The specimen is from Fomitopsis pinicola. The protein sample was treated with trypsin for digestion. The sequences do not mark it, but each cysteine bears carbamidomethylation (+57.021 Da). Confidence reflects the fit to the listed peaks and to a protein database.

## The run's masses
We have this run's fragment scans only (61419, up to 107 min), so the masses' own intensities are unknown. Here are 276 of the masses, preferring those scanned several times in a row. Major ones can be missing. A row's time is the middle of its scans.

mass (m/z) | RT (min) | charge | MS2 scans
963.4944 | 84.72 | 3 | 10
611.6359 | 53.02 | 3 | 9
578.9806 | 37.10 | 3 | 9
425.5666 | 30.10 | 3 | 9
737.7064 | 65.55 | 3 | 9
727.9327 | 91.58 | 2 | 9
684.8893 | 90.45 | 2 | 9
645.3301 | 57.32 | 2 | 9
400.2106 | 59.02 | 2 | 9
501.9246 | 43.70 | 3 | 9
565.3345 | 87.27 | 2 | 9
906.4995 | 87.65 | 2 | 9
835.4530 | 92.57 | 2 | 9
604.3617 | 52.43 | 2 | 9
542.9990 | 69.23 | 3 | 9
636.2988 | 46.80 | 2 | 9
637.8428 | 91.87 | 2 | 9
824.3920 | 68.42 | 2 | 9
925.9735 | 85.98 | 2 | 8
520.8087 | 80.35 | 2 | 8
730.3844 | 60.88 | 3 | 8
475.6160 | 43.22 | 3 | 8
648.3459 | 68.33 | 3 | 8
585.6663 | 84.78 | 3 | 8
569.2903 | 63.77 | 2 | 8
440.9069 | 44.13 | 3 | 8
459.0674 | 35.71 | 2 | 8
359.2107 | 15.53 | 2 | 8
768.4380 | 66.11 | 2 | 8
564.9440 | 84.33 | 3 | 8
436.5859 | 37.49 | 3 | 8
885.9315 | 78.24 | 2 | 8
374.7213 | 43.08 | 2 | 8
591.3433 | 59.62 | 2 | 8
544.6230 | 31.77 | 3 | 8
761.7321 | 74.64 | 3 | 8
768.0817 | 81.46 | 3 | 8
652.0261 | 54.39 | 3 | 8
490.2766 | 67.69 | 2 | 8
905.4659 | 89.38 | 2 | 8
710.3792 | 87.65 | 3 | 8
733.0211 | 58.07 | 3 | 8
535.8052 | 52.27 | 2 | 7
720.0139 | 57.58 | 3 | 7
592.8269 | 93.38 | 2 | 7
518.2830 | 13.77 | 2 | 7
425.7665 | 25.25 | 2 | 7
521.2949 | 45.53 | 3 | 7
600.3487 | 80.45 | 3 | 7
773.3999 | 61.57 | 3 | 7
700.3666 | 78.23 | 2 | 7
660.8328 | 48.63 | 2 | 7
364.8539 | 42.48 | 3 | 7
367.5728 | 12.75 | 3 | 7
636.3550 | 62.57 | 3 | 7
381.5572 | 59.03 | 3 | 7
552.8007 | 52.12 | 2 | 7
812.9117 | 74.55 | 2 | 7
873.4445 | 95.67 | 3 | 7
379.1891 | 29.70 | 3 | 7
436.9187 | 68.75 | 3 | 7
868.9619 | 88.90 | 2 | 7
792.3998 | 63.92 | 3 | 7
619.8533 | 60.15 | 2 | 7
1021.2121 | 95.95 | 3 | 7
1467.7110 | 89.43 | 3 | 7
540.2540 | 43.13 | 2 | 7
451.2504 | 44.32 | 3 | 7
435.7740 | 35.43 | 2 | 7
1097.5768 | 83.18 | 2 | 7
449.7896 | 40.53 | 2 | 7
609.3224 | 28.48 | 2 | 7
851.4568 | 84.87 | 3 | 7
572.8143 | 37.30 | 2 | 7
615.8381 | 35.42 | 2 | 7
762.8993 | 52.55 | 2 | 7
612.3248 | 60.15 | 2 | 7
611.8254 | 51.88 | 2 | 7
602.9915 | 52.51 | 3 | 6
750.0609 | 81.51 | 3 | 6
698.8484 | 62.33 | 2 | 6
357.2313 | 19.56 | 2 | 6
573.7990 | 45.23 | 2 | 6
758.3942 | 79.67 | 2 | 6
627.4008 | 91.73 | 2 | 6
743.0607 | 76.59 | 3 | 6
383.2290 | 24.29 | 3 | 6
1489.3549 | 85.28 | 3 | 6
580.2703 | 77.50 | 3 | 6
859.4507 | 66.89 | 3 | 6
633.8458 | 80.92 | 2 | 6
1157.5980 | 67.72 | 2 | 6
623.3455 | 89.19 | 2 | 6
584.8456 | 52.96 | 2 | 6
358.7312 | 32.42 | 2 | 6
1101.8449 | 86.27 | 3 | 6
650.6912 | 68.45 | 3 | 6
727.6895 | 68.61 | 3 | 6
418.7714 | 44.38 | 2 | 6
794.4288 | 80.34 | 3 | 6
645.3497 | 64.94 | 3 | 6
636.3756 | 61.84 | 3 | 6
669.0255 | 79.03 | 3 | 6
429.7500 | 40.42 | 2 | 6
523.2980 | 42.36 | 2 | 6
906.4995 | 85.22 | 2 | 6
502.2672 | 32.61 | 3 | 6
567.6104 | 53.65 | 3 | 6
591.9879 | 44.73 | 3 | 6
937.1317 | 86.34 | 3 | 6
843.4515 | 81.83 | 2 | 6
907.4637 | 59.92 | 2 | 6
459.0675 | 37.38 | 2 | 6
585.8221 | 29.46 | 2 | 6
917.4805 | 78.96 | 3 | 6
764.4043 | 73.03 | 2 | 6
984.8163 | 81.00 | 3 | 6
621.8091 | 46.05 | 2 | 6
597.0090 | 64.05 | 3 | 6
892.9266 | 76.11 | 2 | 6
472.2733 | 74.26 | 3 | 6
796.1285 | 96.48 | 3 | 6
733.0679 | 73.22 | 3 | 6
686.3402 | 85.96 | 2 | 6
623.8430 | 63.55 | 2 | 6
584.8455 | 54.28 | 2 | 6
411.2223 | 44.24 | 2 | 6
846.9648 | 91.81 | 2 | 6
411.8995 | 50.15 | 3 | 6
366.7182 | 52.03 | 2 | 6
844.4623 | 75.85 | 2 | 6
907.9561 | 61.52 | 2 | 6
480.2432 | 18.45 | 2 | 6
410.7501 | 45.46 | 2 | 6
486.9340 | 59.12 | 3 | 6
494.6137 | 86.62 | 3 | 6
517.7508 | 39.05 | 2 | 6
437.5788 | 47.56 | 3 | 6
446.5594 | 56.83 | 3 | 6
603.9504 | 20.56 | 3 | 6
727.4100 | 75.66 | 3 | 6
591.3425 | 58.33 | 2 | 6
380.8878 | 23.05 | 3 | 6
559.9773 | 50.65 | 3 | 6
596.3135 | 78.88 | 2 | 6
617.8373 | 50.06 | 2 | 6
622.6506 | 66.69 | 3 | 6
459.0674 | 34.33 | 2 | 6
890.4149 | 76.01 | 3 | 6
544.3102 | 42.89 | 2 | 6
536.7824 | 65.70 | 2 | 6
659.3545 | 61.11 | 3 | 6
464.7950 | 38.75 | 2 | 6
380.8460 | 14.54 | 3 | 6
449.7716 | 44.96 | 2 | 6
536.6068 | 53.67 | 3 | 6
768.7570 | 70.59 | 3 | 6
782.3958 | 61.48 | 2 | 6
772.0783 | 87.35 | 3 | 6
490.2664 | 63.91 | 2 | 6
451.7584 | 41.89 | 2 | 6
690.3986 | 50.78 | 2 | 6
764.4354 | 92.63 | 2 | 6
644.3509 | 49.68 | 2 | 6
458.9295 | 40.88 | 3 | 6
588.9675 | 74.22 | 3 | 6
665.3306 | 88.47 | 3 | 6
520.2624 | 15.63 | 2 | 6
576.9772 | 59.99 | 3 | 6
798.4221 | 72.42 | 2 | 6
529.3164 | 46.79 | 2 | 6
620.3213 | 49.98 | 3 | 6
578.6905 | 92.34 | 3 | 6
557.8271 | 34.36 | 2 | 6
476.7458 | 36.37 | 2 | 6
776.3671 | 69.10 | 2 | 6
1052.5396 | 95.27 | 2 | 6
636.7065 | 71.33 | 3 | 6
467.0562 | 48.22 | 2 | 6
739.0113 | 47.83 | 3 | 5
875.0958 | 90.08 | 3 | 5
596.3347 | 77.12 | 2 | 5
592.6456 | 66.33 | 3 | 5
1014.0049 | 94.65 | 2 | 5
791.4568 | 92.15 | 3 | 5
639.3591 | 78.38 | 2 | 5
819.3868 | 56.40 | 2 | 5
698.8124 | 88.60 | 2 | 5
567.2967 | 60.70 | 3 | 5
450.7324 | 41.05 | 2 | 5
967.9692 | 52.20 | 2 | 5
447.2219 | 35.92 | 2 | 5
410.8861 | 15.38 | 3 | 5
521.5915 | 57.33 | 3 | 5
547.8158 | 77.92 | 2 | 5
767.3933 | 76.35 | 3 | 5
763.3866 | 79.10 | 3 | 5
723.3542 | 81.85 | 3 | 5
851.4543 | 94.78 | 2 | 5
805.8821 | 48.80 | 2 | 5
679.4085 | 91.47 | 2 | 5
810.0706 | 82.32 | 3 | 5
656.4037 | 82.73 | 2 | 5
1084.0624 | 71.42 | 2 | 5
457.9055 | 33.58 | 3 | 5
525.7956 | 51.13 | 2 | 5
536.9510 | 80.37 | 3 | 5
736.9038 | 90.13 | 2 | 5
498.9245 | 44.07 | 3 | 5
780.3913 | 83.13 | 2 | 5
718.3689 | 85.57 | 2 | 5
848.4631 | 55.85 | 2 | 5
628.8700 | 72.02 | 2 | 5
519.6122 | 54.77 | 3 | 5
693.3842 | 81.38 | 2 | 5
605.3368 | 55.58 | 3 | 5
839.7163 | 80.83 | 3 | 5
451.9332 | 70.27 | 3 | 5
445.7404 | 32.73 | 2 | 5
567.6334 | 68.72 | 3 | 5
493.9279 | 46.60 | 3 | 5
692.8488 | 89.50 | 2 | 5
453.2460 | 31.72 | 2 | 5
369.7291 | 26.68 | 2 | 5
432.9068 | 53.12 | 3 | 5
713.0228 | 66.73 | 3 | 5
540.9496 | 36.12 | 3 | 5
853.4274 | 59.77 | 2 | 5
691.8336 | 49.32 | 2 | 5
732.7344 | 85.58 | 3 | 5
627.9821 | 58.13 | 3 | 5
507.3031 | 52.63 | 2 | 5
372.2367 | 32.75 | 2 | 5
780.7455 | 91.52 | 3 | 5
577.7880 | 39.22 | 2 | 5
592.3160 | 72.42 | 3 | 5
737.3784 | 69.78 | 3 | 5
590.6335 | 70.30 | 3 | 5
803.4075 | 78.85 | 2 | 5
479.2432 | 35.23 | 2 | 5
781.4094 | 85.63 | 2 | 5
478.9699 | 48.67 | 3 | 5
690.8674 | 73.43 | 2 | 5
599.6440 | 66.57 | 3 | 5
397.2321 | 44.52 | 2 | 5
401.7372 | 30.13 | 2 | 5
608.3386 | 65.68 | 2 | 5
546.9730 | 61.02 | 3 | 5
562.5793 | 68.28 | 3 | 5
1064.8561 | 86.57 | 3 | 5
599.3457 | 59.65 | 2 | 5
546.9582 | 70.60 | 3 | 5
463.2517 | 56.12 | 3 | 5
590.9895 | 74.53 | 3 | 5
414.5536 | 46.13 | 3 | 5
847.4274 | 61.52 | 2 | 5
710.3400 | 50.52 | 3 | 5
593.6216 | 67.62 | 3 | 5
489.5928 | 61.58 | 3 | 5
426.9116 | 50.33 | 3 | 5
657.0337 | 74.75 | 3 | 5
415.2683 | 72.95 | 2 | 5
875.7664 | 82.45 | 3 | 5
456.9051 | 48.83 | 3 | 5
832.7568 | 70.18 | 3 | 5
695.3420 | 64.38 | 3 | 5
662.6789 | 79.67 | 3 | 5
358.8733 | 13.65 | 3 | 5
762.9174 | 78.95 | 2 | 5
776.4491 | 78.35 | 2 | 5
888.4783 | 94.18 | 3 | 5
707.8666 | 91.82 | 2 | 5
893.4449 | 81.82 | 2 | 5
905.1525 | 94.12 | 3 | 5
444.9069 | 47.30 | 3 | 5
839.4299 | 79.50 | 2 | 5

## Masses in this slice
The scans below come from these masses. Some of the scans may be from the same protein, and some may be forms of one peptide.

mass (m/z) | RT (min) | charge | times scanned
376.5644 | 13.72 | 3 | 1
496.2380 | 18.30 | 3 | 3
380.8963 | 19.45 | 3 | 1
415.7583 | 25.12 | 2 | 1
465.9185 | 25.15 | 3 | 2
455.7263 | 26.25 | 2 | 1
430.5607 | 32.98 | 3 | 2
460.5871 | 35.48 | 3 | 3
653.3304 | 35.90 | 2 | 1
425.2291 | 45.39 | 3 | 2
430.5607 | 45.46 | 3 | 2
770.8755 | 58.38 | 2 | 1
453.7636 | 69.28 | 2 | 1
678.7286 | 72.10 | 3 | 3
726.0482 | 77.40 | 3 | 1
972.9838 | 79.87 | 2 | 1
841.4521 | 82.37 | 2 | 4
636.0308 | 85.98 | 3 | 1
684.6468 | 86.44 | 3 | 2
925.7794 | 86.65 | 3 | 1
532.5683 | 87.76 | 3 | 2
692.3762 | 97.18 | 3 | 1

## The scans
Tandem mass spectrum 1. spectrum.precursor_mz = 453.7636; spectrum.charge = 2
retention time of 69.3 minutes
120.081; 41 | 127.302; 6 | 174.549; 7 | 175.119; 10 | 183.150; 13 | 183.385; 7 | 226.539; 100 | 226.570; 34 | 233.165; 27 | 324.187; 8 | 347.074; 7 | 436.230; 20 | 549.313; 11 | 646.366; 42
Potential peptides: {"FLPLFNR": 0.99}
Marked peaks:
646.366 → y(5)
120.081 → Imm-F
233.165 → a(2)
436.230 → y(3)
549.313 → y(4)
175.119 → y(1)

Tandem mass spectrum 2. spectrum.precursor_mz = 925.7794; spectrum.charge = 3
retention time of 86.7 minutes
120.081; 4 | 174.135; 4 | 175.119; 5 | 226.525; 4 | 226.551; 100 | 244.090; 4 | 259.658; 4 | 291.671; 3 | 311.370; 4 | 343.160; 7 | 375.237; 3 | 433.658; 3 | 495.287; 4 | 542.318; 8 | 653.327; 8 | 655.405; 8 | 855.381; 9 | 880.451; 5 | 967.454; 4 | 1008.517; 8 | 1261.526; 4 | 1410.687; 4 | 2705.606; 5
Potential peptides: {"NLKGVNDGSDFSQEYLQNIYDSIR": 0.60}
Marked peaks:
1008.517 → y(8)
653.327 → y(5)
175.119 → y(1)
880.451 → y(7)
495.287 → b(5)-NH3
120.081 → Imm-F
375.237 → y(3)

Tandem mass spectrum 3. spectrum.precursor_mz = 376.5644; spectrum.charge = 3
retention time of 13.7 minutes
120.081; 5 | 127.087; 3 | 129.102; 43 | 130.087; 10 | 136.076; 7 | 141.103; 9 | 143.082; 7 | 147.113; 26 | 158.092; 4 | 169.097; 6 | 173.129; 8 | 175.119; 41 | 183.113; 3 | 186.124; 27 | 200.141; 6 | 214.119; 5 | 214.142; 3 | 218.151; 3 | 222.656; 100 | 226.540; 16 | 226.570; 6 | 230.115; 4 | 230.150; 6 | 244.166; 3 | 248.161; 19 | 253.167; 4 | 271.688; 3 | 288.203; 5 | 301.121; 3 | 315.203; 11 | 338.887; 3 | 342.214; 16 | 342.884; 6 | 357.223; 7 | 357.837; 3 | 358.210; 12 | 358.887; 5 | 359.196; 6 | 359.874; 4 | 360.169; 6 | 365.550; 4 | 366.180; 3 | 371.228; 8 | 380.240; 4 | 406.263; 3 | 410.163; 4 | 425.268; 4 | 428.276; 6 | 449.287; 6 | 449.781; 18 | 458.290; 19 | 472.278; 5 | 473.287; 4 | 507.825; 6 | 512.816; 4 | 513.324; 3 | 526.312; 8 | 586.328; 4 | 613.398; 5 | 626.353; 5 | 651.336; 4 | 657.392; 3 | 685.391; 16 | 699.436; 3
Potential peptides: {"AASIKDVKPAK": 0.99}
Marked peaks:
129.102 → y(1)-H2O
147.113 → y(1)
685.391 → b(7)
315.203 → y(3)
130.087 → y(1)-NH3
143.082 → b(2)
200.141 → y(2)-H2O
230.115 → b(3)
586.328 → b(6)
657.392 → y(6)
271.688 → y(5)²⁺
218.151 → y(2)

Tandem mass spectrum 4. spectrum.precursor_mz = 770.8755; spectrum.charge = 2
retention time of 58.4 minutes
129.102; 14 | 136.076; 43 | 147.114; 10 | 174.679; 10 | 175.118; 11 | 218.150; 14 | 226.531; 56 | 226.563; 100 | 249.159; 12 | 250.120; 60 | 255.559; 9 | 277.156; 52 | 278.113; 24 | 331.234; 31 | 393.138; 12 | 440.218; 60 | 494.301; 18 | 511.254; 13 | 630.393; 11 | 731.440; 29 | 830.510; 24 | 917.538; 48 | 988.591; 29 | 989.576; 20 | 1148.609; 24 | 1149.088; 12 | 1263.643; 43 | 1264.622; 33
Potential peptides: {"NYDCASVTGLTLAR": 0.99}
Marked peaks:
250.120 → a(2)
917.538 → y(9)
1263.643 → y(12)
136.076 → Imm-Y
988.591 → y(10)
731.440 → y(7)
278.113 → b(2)
1148.609 → y(11)
830.510 → y(8)
393.138 → b(3)
630.393 → y(6)
175.118 → y(1)

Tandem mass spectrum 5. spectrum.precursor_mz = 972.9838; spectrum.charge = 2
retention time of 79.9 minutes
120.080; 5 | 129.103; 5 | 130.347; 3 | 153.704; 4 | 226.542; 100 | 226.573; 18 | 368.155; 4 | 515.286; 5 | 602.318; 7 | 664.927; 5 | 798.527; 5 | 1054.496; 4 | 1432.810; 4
Potential peptides: {"ITETFAEVYFAASPAEAK": 0.60}
Marked peaks:
602.318 → y(6)
515.286 → y(5)
129.103 → y(1)-H2O
120.080 → Imm-F
1054.496 → b(9)

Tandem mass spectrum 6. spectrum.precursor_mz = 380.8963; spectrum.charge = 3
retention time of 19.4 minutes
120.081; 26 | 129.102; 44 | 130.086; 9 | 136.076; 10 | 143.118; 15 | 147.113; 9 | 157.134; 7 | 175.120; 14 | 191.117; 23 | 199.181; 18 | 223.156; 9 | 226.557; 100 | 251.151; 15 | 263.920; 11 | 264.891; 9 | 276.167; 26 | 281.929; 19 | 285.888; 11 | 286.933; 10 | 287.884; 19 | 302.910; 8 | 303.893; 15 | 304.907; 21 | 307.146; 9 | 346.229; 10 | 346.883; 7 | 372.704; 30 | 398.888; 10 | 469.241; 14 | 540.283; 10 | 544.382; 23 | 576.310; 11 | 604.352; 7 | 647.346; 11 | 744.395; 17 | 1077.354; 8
Potential peptides: {"LLVAPAKGDTR": 0.99}
Marked peaks:
372.704 → y(7)²⁺
276.167 → y(2)
199.181 → a(2)
744.395 → y(7)
469.241 → int PAKGD
175.120 → y(1)
647.346 → y(6)
576.310 → y(5)

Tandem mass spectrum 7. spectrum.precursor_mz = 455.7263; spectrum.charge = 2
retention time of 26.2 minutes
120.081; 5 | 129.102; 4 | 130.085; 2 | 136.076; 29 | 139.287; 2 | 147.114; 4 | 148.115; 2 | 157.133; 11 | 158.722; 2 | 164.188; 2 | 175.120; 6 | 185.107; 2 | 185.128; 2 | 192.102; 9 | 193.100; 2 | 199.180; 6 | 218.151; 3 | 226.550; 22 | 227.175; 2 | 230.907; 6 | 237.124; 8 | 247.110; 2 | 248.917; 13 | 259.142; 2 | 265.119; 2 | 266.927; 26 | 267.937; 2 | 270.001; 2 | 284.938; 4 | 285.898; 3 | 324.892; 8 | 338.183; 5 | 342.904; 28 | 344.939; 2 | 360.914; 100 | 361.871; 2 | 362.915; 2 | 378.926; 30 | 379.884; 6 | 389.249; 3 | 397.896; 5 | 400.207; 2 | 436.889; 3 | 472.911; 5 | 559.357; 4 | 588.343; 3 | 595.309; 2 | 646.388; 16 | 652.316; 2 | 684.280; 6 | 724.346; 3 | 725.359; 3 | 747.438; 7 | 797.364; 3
Potential peptides: {"ILCADYR": 0.90}
Marked peaks:
136.076 → Imm-Y
199.180 → a(2)
175.120 → y(1)
684.280 → y(5)
338.183 → y(2)
797.364 → y(6)
227.175 → b(2)

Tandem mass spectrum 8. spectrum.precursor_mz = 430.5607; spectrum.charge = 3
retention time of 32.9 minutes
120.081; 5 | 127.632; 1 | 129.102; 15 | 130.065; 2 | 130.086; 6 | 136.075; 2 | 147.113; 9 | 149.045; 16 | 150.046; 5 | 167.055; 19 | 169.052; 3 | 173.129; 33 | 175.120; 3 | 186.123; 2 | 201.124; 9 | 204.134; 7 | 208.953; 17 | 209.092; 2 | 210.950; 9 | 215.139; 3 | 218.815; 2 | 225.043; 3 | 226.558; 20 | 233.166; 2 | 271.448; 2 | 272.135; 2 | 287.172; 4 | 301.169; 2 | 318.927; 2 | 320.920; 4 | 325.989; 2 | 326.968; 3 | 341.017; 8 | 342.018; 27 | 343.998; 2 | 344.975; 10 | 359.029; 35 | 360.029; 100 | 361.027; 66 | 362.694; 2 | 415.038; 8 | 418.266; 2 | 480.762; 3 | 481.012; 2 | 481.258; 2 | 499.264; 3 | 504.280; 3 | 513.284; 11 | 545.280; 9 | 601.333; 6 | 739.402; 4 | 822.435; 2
Potential peptides: {"SLEGRPWLM[Oxidation]GK": 0.90}
Marked peaks:
173.129 → a(2)
129.102 → y(1)-H2O
513.284 → y(9)-CH4SO²⁺
545.280 → y(9)²⁺
147.113 → y(1)
201.124 → b(2)
204.134 → y(2)
130.086 → y(1)-NH3
287.172 → y(3)-CH4SO
480.762 → y(8)²⁺
186.123 → y(2)-H2O

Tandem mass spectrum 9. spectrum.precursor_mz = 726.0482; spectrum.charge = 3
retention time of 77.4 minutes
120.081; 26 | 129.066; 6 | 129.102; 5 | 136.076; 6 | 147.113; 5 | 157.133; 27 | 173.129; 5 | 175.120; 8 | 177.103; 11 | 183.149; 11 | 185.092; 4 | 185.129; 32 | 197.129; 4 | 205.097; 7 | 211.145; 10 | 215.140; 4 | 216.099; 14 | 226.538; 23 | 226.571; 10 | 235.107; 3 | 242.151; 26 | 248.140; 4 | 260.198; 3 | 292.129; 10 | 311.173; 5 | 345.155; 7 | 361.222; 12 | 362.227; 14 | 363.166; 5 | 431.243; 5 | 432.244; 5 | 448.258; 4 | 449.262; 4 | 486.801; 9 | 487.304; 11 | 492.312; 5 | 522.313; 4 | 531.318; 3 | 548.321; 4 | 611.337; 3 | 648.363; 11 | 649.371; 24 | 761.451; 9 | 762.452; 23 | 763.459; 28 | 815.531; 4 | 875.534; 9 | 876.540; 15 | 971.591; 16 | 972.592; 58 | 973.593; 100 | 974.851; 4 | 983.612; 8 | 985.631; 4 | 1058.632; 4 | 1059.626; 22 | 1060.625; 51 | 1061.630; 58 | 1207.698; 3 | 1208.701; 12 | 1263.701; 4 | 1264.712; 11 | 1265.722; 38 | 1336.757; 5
Potential peptides: {"TNYDYTHGQLPALTEVIIK": 0.90}
Marked peaks:
216.099 → b(2)
983.612 → y(9)
136.076 → Imm-Y
147.113 → y(1)
129.102 → y(1)-H2O
492.312 → y(9)²⁺
815.531 → y(7)
260.198 → y(2)

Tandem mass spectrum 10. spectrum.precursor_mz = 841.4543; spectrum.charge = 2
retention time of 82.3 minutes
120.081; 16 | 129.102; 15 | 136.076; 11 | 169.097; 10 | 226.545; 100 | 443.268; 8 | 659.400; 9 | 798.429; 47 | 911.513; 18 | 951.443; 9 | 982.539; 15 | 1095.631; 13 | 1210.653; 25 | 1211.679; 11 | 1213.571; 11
Potential peptides: {"APFGVDLALPQVGGNAR": 0.90}
Marked peaks:
798.429 → y(8)
1210.653 → y(12)
911.513 → y(9)
120.081 → Imm-F
982.539 → y(10)
1095.631 → y(11)
169.097 → b(2)

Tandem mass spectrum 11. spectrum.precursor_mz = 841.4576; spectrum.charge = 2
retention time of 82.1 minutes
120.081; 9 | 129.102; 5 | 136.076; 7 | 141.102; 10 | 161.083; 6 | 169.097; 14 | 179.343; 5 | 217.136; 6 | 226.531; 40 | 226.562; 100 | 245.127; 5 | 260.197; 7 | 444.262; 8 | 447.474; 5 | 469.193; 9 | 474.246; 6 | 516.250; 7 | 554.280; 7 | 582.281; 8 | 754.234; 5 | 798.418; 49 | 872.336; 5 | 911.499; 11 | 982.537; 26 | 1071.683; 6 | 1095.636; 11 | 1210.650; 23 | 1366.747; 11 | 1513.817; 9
Same precursor as scan 10 and at about the same time. Recurring here: scan 10's b(2), y(8), y(9), y(10), y(11) and y(12).
Potential peptides: {"APFGVDLALPQVGGNAR": 0.99}
Marked peaks:
798.418 → y(8)
982.537 → y(10)
1210.650 → y(12)
169.097 → b(2)
1366.747 → y(14)
1095.636 → y(11)
911.499 → y(9)
141.102 → a(2)
120.081 → Imm-F
1513.817 → y(15)
474.246 → y(5)
245.127 → int PF

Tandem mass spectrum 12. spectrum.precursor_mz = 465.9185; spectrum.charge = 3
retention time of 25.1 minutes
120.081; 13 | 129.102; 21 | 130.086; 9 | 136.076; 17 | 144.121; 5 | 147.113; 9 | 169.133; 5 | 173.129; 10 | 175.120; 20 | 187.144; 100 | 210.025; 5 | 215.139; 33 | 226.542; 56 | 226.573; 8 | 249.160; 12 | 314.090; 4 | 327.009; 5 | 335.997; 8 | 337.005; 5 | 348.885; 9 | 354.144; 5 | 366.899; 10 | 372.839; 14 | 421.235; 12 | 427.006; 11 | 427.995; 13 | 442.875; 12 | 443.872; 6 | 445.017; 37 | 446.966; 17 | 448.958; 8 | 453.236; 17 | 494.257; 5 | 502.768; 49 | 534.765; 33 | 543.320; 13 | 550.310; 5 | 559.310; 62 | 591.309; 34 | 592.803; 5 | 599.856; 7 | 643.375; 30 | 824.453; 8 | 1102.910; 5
Potential peptides: {"TLIYSGRPM[Oxidation]SVR": 0.90}
Marked peaks:
187.144 → a(2)
559.310 → y(10)-CH4SO²⁺
502.768 → y(9)-CH4SO²⁺
591.309 → y(10)²⁺
215.139 → b(2)
534.765 → y(9)²⁺
175.120 → y(1)
136.076 → Imm-Y
453.236 → y(8)²⁺
421.235 → y(8)-CH4SO²⁺

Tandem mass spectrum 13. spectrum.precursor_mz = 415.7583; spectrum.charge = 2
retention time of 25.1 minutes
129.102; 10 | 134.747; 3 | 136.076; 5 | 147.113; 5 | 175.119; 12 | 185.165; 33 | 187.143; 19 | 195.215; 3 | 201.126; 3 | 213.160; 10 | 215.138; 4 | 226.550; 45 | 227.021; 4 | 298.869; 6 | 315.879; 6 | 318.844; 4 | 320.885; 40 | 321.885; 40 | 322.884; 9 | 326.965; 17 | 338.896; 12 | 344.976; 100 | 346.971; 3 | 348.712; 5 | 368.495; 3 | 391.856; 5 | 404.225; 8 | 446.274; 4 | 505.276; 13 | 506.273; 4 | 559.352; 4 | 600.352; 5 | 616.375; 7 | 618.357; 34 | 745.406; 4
Potential peptides: {"LVLTGTAR": 0.95}
Marked peaks:
618.357 → y(6)
185.165 → a(2)
505.276 → y(5)
175.119 → y(1)
213.160 → b(2)
404.225 → y(4)
600.352 → y(6)-H2O

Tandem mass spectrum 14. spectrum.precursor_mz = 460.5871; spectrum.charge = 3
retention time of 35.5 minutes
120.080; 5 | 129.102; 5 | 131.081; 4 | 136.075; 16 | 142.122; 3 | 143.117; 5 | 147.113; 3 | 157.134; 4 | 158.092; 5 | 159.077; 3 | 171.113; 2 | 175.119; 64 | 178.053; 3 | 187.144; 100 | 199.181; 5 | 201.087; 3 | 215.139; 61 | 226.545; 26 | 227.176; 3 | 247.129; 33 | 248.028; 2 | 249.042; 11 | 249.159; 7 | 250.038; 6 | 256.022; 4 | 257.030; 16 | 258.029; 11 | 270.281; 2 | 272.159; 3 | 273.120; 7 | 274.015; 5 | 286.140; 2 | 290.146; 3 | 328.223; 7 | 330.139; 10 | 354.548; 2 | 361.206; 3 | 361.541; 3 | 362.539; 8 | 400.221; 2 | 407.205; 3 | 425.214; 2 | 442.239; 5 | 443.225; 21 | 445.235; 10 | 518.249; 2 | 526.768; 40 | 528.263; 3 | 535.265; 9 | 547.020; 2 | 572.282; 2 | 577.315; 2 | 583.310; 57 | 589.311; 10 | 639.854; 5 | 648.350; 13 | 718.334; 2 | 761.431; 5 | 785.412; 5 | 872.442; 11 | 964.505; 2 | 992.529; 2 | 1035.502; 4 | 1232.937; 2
Against scan 12, the neutral mass is about 15.99 Da lighter. Recurring here: scan 12's b(2) and y(1). Moved by the same mass, divided by the ion's charge: that scan's y(8)²⁺ to 445.235, y(9)²⁺ to 526.768, y(10)²⁺ to 583.310.
Potential peptides: {"TLIYSGRPMSVR": 0.99}
Marked peaks:
187.144 → a(2)
175.119 → y(1)
215.139 → b(2)
583.310 → y(10)²⁺
526.768 → y(9)²⁺
136.075 → Imm-Y
872.442 → y(8)-NH3
589.311 → y(5)
445.235 → y(8)²⁺
328.223 → b(3)
199.181 → int LI-CO
785.412 → y(7)-NH3
639.854 → y(11)²⁺
158.092 → y(1)-NH3
1035.502 → y(9)-NH3
227.176 → int LI
572.282 → y(5)-NH3
Probable second peptide in the scan: SAILQMTR (2+), giving b(2) 159.077, b(3) 272.159, y(3) 407.205, y(4) 535.265, y(5) 648.350, y(6) 761.431

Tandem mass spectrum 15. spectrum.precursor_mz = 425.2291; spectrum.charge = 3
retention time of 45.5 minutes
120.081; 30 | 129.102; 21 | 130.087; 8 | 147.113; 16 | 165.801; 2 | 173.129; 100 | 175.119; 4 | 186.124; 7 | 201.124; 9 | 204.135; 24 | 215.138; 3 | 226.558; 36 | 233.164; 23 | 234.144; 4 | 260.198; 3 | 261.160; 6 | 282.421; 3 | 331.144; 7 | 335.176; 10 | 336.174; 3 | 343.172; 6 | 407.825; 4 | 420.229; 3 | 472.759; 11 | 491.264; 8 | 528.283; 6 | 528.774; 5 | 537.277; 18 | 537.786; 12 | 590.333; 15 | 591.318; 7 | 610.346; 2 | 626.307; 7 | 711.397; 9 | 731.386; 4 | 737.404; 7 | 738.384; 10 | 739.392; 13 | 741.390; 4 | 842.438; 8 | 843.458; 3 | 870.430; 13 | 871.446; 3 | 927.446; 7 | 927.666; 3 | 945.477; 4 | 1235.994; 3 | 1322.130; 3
Compared with scan 8, the neutral mass is about 15.99 Da lighter. Shared peaks include scan 8's b(2), y(1) and y(2). Moved by the same mass, divided by the ion's charge: that scan's y(8)²⁺ to 472.759, y(9)²⁺ to 537.277.
Potential peptides: {"SLEGRPWLMGK": 0.99}
Marked peaks:
173.129 → a(2)
204.135 → y(2)
129.102 → y(1)-H2O
537.277 → y(9)²⁺
147.113 → y(1)
472.759 → y(8)²⁺
335.176 → y(3)
201.124 → b(2)
130.087 → y(1)-NH3
186.124 → y(2)-H2O
343.172 → int EGR
528.283 → y(9)-H2O²⁺
528.774 → y(9)-NH3²⁺
731.386 → y(6)

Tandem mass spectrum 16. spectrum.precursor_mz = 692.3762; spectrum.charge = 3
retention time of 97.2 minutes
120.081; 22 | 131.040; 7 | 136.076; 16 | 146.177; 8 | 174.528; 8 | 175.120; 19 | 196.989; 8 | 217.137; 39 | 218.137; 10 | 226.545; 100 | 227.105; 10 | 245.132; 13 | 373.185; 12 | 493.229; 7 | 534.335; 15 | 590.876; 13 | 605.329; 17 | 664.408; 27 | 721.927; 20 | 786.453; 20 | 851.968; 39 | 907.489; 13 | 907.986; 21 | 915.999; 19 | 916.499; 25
Potential peptides: {"MLQMEDFLGGVSIIPLRR": 0.90}
Marked peaks:
217.137 → a(2)
851.968 → y(15)²⁺
664.408 → y(12)²⁺
916.499 → y(16)²⁺ iso1
120.081 → Imm-F
907.986 → y(16)-NH3²⁺ iso1
721.927 → y(13)²⁺
786.453 → y(14)²⁺
175.120 → y(1)
915.999 → y(16)²⁺
534.335 → y(10)²⁺
590.876 → y(11)²⁺
907.489 → y(16)-NH3²⁺
245.132 → b(2)
373.185 → b(3)

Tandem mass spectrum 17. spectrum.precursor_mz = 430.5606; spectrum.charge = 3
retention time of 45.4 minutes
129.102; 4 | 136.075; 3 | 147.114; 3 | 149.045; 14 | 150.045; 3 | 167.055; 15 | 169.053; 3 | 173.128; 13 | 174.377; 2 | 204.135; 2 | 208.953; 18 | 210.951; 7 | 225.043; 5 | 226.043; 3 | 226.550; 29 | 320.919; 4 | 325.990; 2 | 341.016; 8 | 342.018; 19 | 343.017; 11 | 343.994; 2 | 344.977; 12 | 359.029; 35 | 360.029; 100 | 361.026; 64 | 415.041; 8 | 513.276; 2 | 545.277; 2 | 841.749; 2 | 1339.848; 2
Same precursor as scan 8, but 13 min later. Shared peaks include scan 8's y(1), y(2) and y(9)²⁺.
Potential peptides: {"SLEGRPWLM[Oxidation]GK": 0.90}
Marked peaks:
173.128 → a(2)
129.102 → y(1)-H2O
147.114 → y(1)
545.277 → y(9)²⁺
204.135 → y(2)
513.276 → y(9)-CH4SO²⁺

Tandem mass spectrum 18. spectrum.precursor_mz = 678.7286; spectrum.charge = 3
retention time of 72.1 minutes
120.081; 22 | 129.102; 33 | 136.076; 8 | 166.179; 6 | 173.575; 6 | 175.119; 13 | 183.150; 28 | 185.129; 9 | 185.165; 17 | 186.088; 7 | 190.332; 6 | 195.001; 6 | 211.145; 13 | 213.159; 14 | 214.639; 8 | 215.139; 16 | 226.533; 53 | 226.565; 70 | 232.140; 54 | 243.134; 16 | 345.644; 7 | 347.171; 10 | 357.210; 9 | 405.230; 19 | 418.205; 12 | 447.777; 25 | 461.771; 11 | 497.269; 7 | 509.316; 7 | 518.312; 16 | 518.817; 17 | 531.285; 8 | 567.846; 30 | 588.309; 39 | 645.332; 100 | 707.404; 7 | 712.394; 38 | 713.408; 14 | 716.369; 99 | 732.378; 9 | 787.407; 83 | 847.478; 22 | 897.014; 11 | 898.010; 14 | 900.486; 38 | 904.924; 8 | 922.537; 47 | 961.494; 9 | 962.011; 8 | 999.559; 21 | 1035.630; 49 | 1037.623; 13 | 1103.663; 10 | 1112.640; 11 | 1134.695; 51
Potential peptides: {"KSPLTGQPIIVIAAGGIADGR": 0.99}
Marked peaks:
645.332 → y(7)
716.369 → y(8)
787.407 → y(9)
232.140 → y(2)
1134.695 → b(11)
1035.630 → b(10)
922.537 → b(9)
588.309 → y(6)
712.394 → b(7)
900.486 → y(10)
567.846 → b(11)²⁺
183.150 → int PL-CO
999.559 → y(11)
405.230 → b(8)²⁺
185.165 → int IV-CO
518.817 → b(10)²⁺ iso1
518.312 → b(10)²⁺
215.139 → int LT
213.159 → int IV
175.119 → y(1)
211.145 → int PL
418.205 → y(4)
1112.640 → y(12)
461.771 → b(9)²⁺
347.171 → y(3)
185.129 → int IA
531.285 → y(5)
509.316 → b(5)-H2O
497.269 → int PLTGQ
186.088 → int GQ

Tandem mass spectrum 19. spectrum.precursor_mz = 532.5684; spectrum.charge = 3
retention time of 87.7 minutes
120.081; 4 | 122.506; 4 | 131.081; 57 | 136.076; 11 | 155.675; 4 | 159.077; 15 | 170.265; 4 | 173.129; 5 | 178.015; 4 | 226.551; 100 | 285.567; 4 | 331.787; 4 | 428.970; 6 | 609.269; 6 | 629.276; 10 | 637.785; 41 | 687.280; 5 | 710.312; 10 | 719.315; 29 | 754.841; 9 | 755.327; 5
Potential peptides: unknown

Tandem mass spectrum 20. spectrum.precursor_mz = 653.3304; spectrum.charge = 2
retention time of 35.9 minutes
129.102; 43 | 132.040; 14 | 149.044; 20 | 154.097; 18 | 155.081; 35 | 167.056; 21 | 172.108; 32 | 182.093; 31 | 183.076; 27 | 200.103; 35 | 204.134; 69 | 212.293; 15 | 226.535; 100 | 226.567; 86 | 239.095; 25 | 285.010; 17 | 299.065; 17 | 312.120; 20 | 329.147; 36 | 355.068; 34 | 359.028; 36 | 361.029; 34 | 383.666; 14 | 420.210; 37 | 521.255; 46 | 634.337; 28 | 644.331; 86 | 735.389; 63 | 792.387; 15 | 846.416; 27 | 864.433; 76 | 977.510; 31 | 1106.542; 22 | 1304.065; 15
Potential peptides: {"QAEIE[Methyl]SLTSEGK": 0.25}
Marked peaks:
644.331 → parent-H2O²⁺
864.433 → y(8)
204.134 → y(2)
521.255 → y(5)
129.102 → y(1)-H2O
420.210 → y(4)
329.147 → b(3)
200.103 → b(2)
172.108 → a(2)
182.093 → b(2)-H2O
977.510 → y(9)
634.337 → y(6)
846.416 → y(8)-H2O
183.076 → b(2)-NH3
1106.542 → y(10)
312.120 → b(3)-NH3

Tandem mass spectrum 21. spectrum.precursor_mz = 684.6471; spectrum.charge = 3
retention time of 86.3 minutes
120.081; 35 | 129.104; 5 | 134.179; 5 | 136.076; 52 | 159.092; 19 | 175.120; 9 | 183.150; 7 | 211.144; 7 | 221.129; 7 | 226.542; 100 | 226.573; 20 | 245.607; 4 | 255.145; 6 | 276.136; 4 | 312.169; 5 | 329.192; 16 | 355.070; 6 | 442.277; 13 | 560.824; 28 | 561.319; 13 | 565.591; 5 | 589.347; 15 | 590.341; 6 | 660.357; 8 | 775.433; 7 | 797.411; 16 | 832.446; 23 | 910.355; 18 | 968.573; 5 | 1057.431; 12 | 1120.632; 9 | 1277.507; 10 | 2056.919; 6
Potential peptides: {"STYDRGDDFYGWFLGPR": 0.99}
Marked peaks:
136.076 → Imm-Y
120.081 → Imm-F
832.446 → y(7)
159.092 → Imm-W
910.355 → b(8)
329.192 → y(3)
589.347 → y(5)
442.277 → y(4)
1057.431 → b(9)
1277.507 → b(11)
175.120 → y(1)
775.433 → y(6)
255.145 → y(2)-NH3
312.169 → y(3)-NH3

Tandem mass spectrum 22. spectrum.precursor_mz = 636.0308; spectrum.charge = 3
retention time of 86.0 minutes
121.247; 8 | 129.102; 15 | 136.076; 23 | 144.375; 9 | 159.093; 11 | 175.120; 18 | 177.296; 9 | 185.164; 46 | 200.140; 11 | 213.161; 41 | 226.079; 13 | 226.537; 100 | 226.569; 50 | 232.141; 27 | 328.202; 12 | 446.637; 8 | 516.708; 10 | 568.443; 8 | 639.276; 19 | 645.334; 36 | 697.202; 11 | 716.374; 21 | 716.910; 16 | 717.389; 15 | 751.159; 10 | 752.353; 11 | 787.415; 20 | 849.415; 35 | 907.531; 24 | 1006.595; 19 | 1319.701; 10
Against scan 18, this peptide measures about 128.09 Da lighter. Recurring here: that scan's y(1), y(2), y(7), y(8) and y(9). Moved by the same mass: that scan's b(10) to 907.531 (b(9) here), b(11) to 1006.595 (b(10) here).
Potential peptides: {"SPLTGQPIIVIAAGGIADGR": 0.90}
Marked peaks:
645.334 → y(7)
232.141 → y(2)
907.531 → b(9)
716.374 → y(8)
787.415 → y(9)
1006.595 → b(10)
175.120 → y(1)
716.910 → y(15)-H2O²⁺

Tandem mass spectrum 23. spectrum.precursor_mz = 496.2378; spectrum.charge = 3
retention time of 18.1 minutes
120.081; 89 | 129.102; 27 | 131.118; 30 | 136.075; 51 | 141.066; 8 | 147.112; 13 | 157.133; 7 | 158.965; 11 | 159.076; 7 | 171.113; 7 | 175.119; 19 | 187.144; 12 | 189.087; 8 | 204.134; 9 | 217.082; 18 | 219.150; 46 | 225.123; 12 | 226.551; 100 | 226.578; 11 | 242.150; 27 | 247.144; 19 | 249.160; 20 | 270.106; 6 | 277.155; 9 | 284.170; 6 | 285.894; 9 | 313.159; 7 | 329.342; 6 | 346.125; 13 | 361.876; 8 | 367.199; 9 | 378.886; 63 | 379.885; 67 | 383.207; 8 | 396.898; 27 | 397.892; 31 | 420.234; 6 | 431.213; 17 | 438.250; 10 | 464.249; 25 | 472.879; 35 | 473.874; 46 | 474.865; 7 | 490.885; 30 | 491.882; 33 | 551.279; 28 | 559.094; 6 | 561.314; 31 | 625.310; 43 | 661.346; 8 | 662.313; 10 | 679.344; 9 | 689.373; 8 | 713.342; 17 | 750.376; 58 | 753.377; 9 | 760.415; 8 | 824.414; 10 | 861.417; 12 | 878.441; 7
Potential peptides: {"FVASEEAGAPPM[Oxidation]HK": 0.99}
Marked peaks:
120.081 → Imm-F
219.150 → a(2)
625.310 → y(5)
561.314 → y(5)-CH4SO
129.102 → y(1)-H2O
247.144 → b(2)
431.213 → y(3)
147.112 → y(1)
346.125 → int SEE
824.414 → y(8)
753.377 → y(7)
689.373 → y(7)-CH4SO
313.159 → y(5)²⁺
284.170 → y(2)
Probable second peptide in the scan: LQAQSPYGK (2+), giving y(2) 204.134, b(2) 242.150, y(3) 367.199, y(4) 464.249, y(5) 551.279, y(6) 679.344, y(7) 750.376, y(8) 878.441

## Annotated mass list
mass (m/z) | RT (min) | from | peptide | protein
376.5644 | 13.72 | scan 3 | AASIKDVKPAK | Uncharacterized protein (S8ESN2)
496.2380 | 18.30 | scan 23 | FVASEEAGAPPM[Oxidation]HK | Uncharacterized protein (S8ESN2)
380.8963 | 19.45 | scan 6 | LLVAPAKGDTR | SEC7 domain-containing protein (S8E6D5)
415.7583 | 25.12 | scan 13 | LVLTGTAR | SEC7 domain-containing protein (S8E6D5)
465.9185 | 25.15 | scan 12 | TLIYSGRPM[Oxidation]SVR | Uncharacterized protein (S8ESN2)
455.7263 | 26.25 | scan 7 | ILCADYR | sphingolipid C(9)-methyltransferase (S8F2T0)
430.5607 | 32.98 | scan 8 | SLEGRPWLM[Oxidation]GK | Uncharacterized protein (S8ESN2)
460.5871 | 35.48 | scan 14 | TLIYSGRPMSVR | Uncharacterized protein (S8ESN2)
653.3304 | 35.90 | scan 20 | QAEIE[Methyl]SLTSEGK (only a guess) | Uncharacterized protein (S8ESN2), if the peptide is right
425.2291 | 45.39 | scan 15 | SLEGRPWLMGK | Uncharacterized protein (S8ESN2)
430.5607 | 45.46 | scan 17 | SLEGRPWLM[Oxidation]GK | Uncharacterized protein (S8ESN2)
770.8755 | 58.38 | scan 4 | NYDCASVTGLTLAR | sphingolipid C(9)-methyltransferase (S8F2T0)
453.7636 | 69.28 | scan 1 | FLPLFNR | sphingolipid C(9)-methyltransferase (S8F2T0)
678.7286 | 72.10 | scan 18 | KSPLTGQPIIVIAAGGIADGR | Uncharacterized protein (S8ESN2)
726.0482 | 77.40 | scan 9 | TNYDYTHGQLPALTEVIIK | Uncharacterized protein (S8ESN2)
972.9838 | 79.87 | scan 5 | ITETFAEVYFAASPAEAK (uncertain) | SEC7 domain-containing protein (S8E6D5), if the peptide is right
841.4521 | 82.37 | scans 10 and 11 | APFGVDLALPQVGGNAR | Uncharacterized protein (S8ESN2)
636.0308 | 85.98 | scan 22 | SPLTGQPIIVIAAGGIADGR | Uncharacterized protein (S8ESN2)
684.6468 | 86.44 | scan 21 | STYDRGDDFYGWFLGPR | sphingolipid C(9)-methyltransferase (S8F2T0)
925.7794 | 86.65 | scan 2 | NLKGVNDGSDFSQEYLQNIYDSIR (uncertain) | SEC7 domain-containing protein (S8E6D5), if the peptide is right
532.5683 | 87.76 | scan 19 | unknown | -
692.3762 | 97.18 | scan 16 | MLQMEDFLGGVSIIPLRR | SEC7 domain-containing protein (S8E6D5)

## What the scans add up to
- Scans 1, 4, 7 and 21: 4 peptides of sphingolipid C(9)-methyltransferase (FOMPIDRAFT_1044244, S8F2T0, Fomitopsis schrenkii). These scans cover residues 50-56, 185-201, 258-271 and 293-299 of its 486 residues.
- Scans 3, 8, 9, 10, 11, 12, 14, 15, 17, 18, 22 and 23: 8 peptides of Uncharacterized protein (FOMPIDRAFT_1021091, S8ESN2, Fomitopsis schrenkii). These scans cover residues 74-90, 92-110, 190-210, 229-242, 256-267, 304-314 and 316-326 of its 358 residues. Scan 20 may belong here too.
- Scans 6, 13 and 16: 3 peptides of SEC7 domain-containing protein (FOMPIDRAFT_100615, S8E6D5, Fomitopsis schrenkii). These scans cover residues 442-452, 558-565 and 921-938 of its 1487 residues. Scans 2 and 5 may belong here too.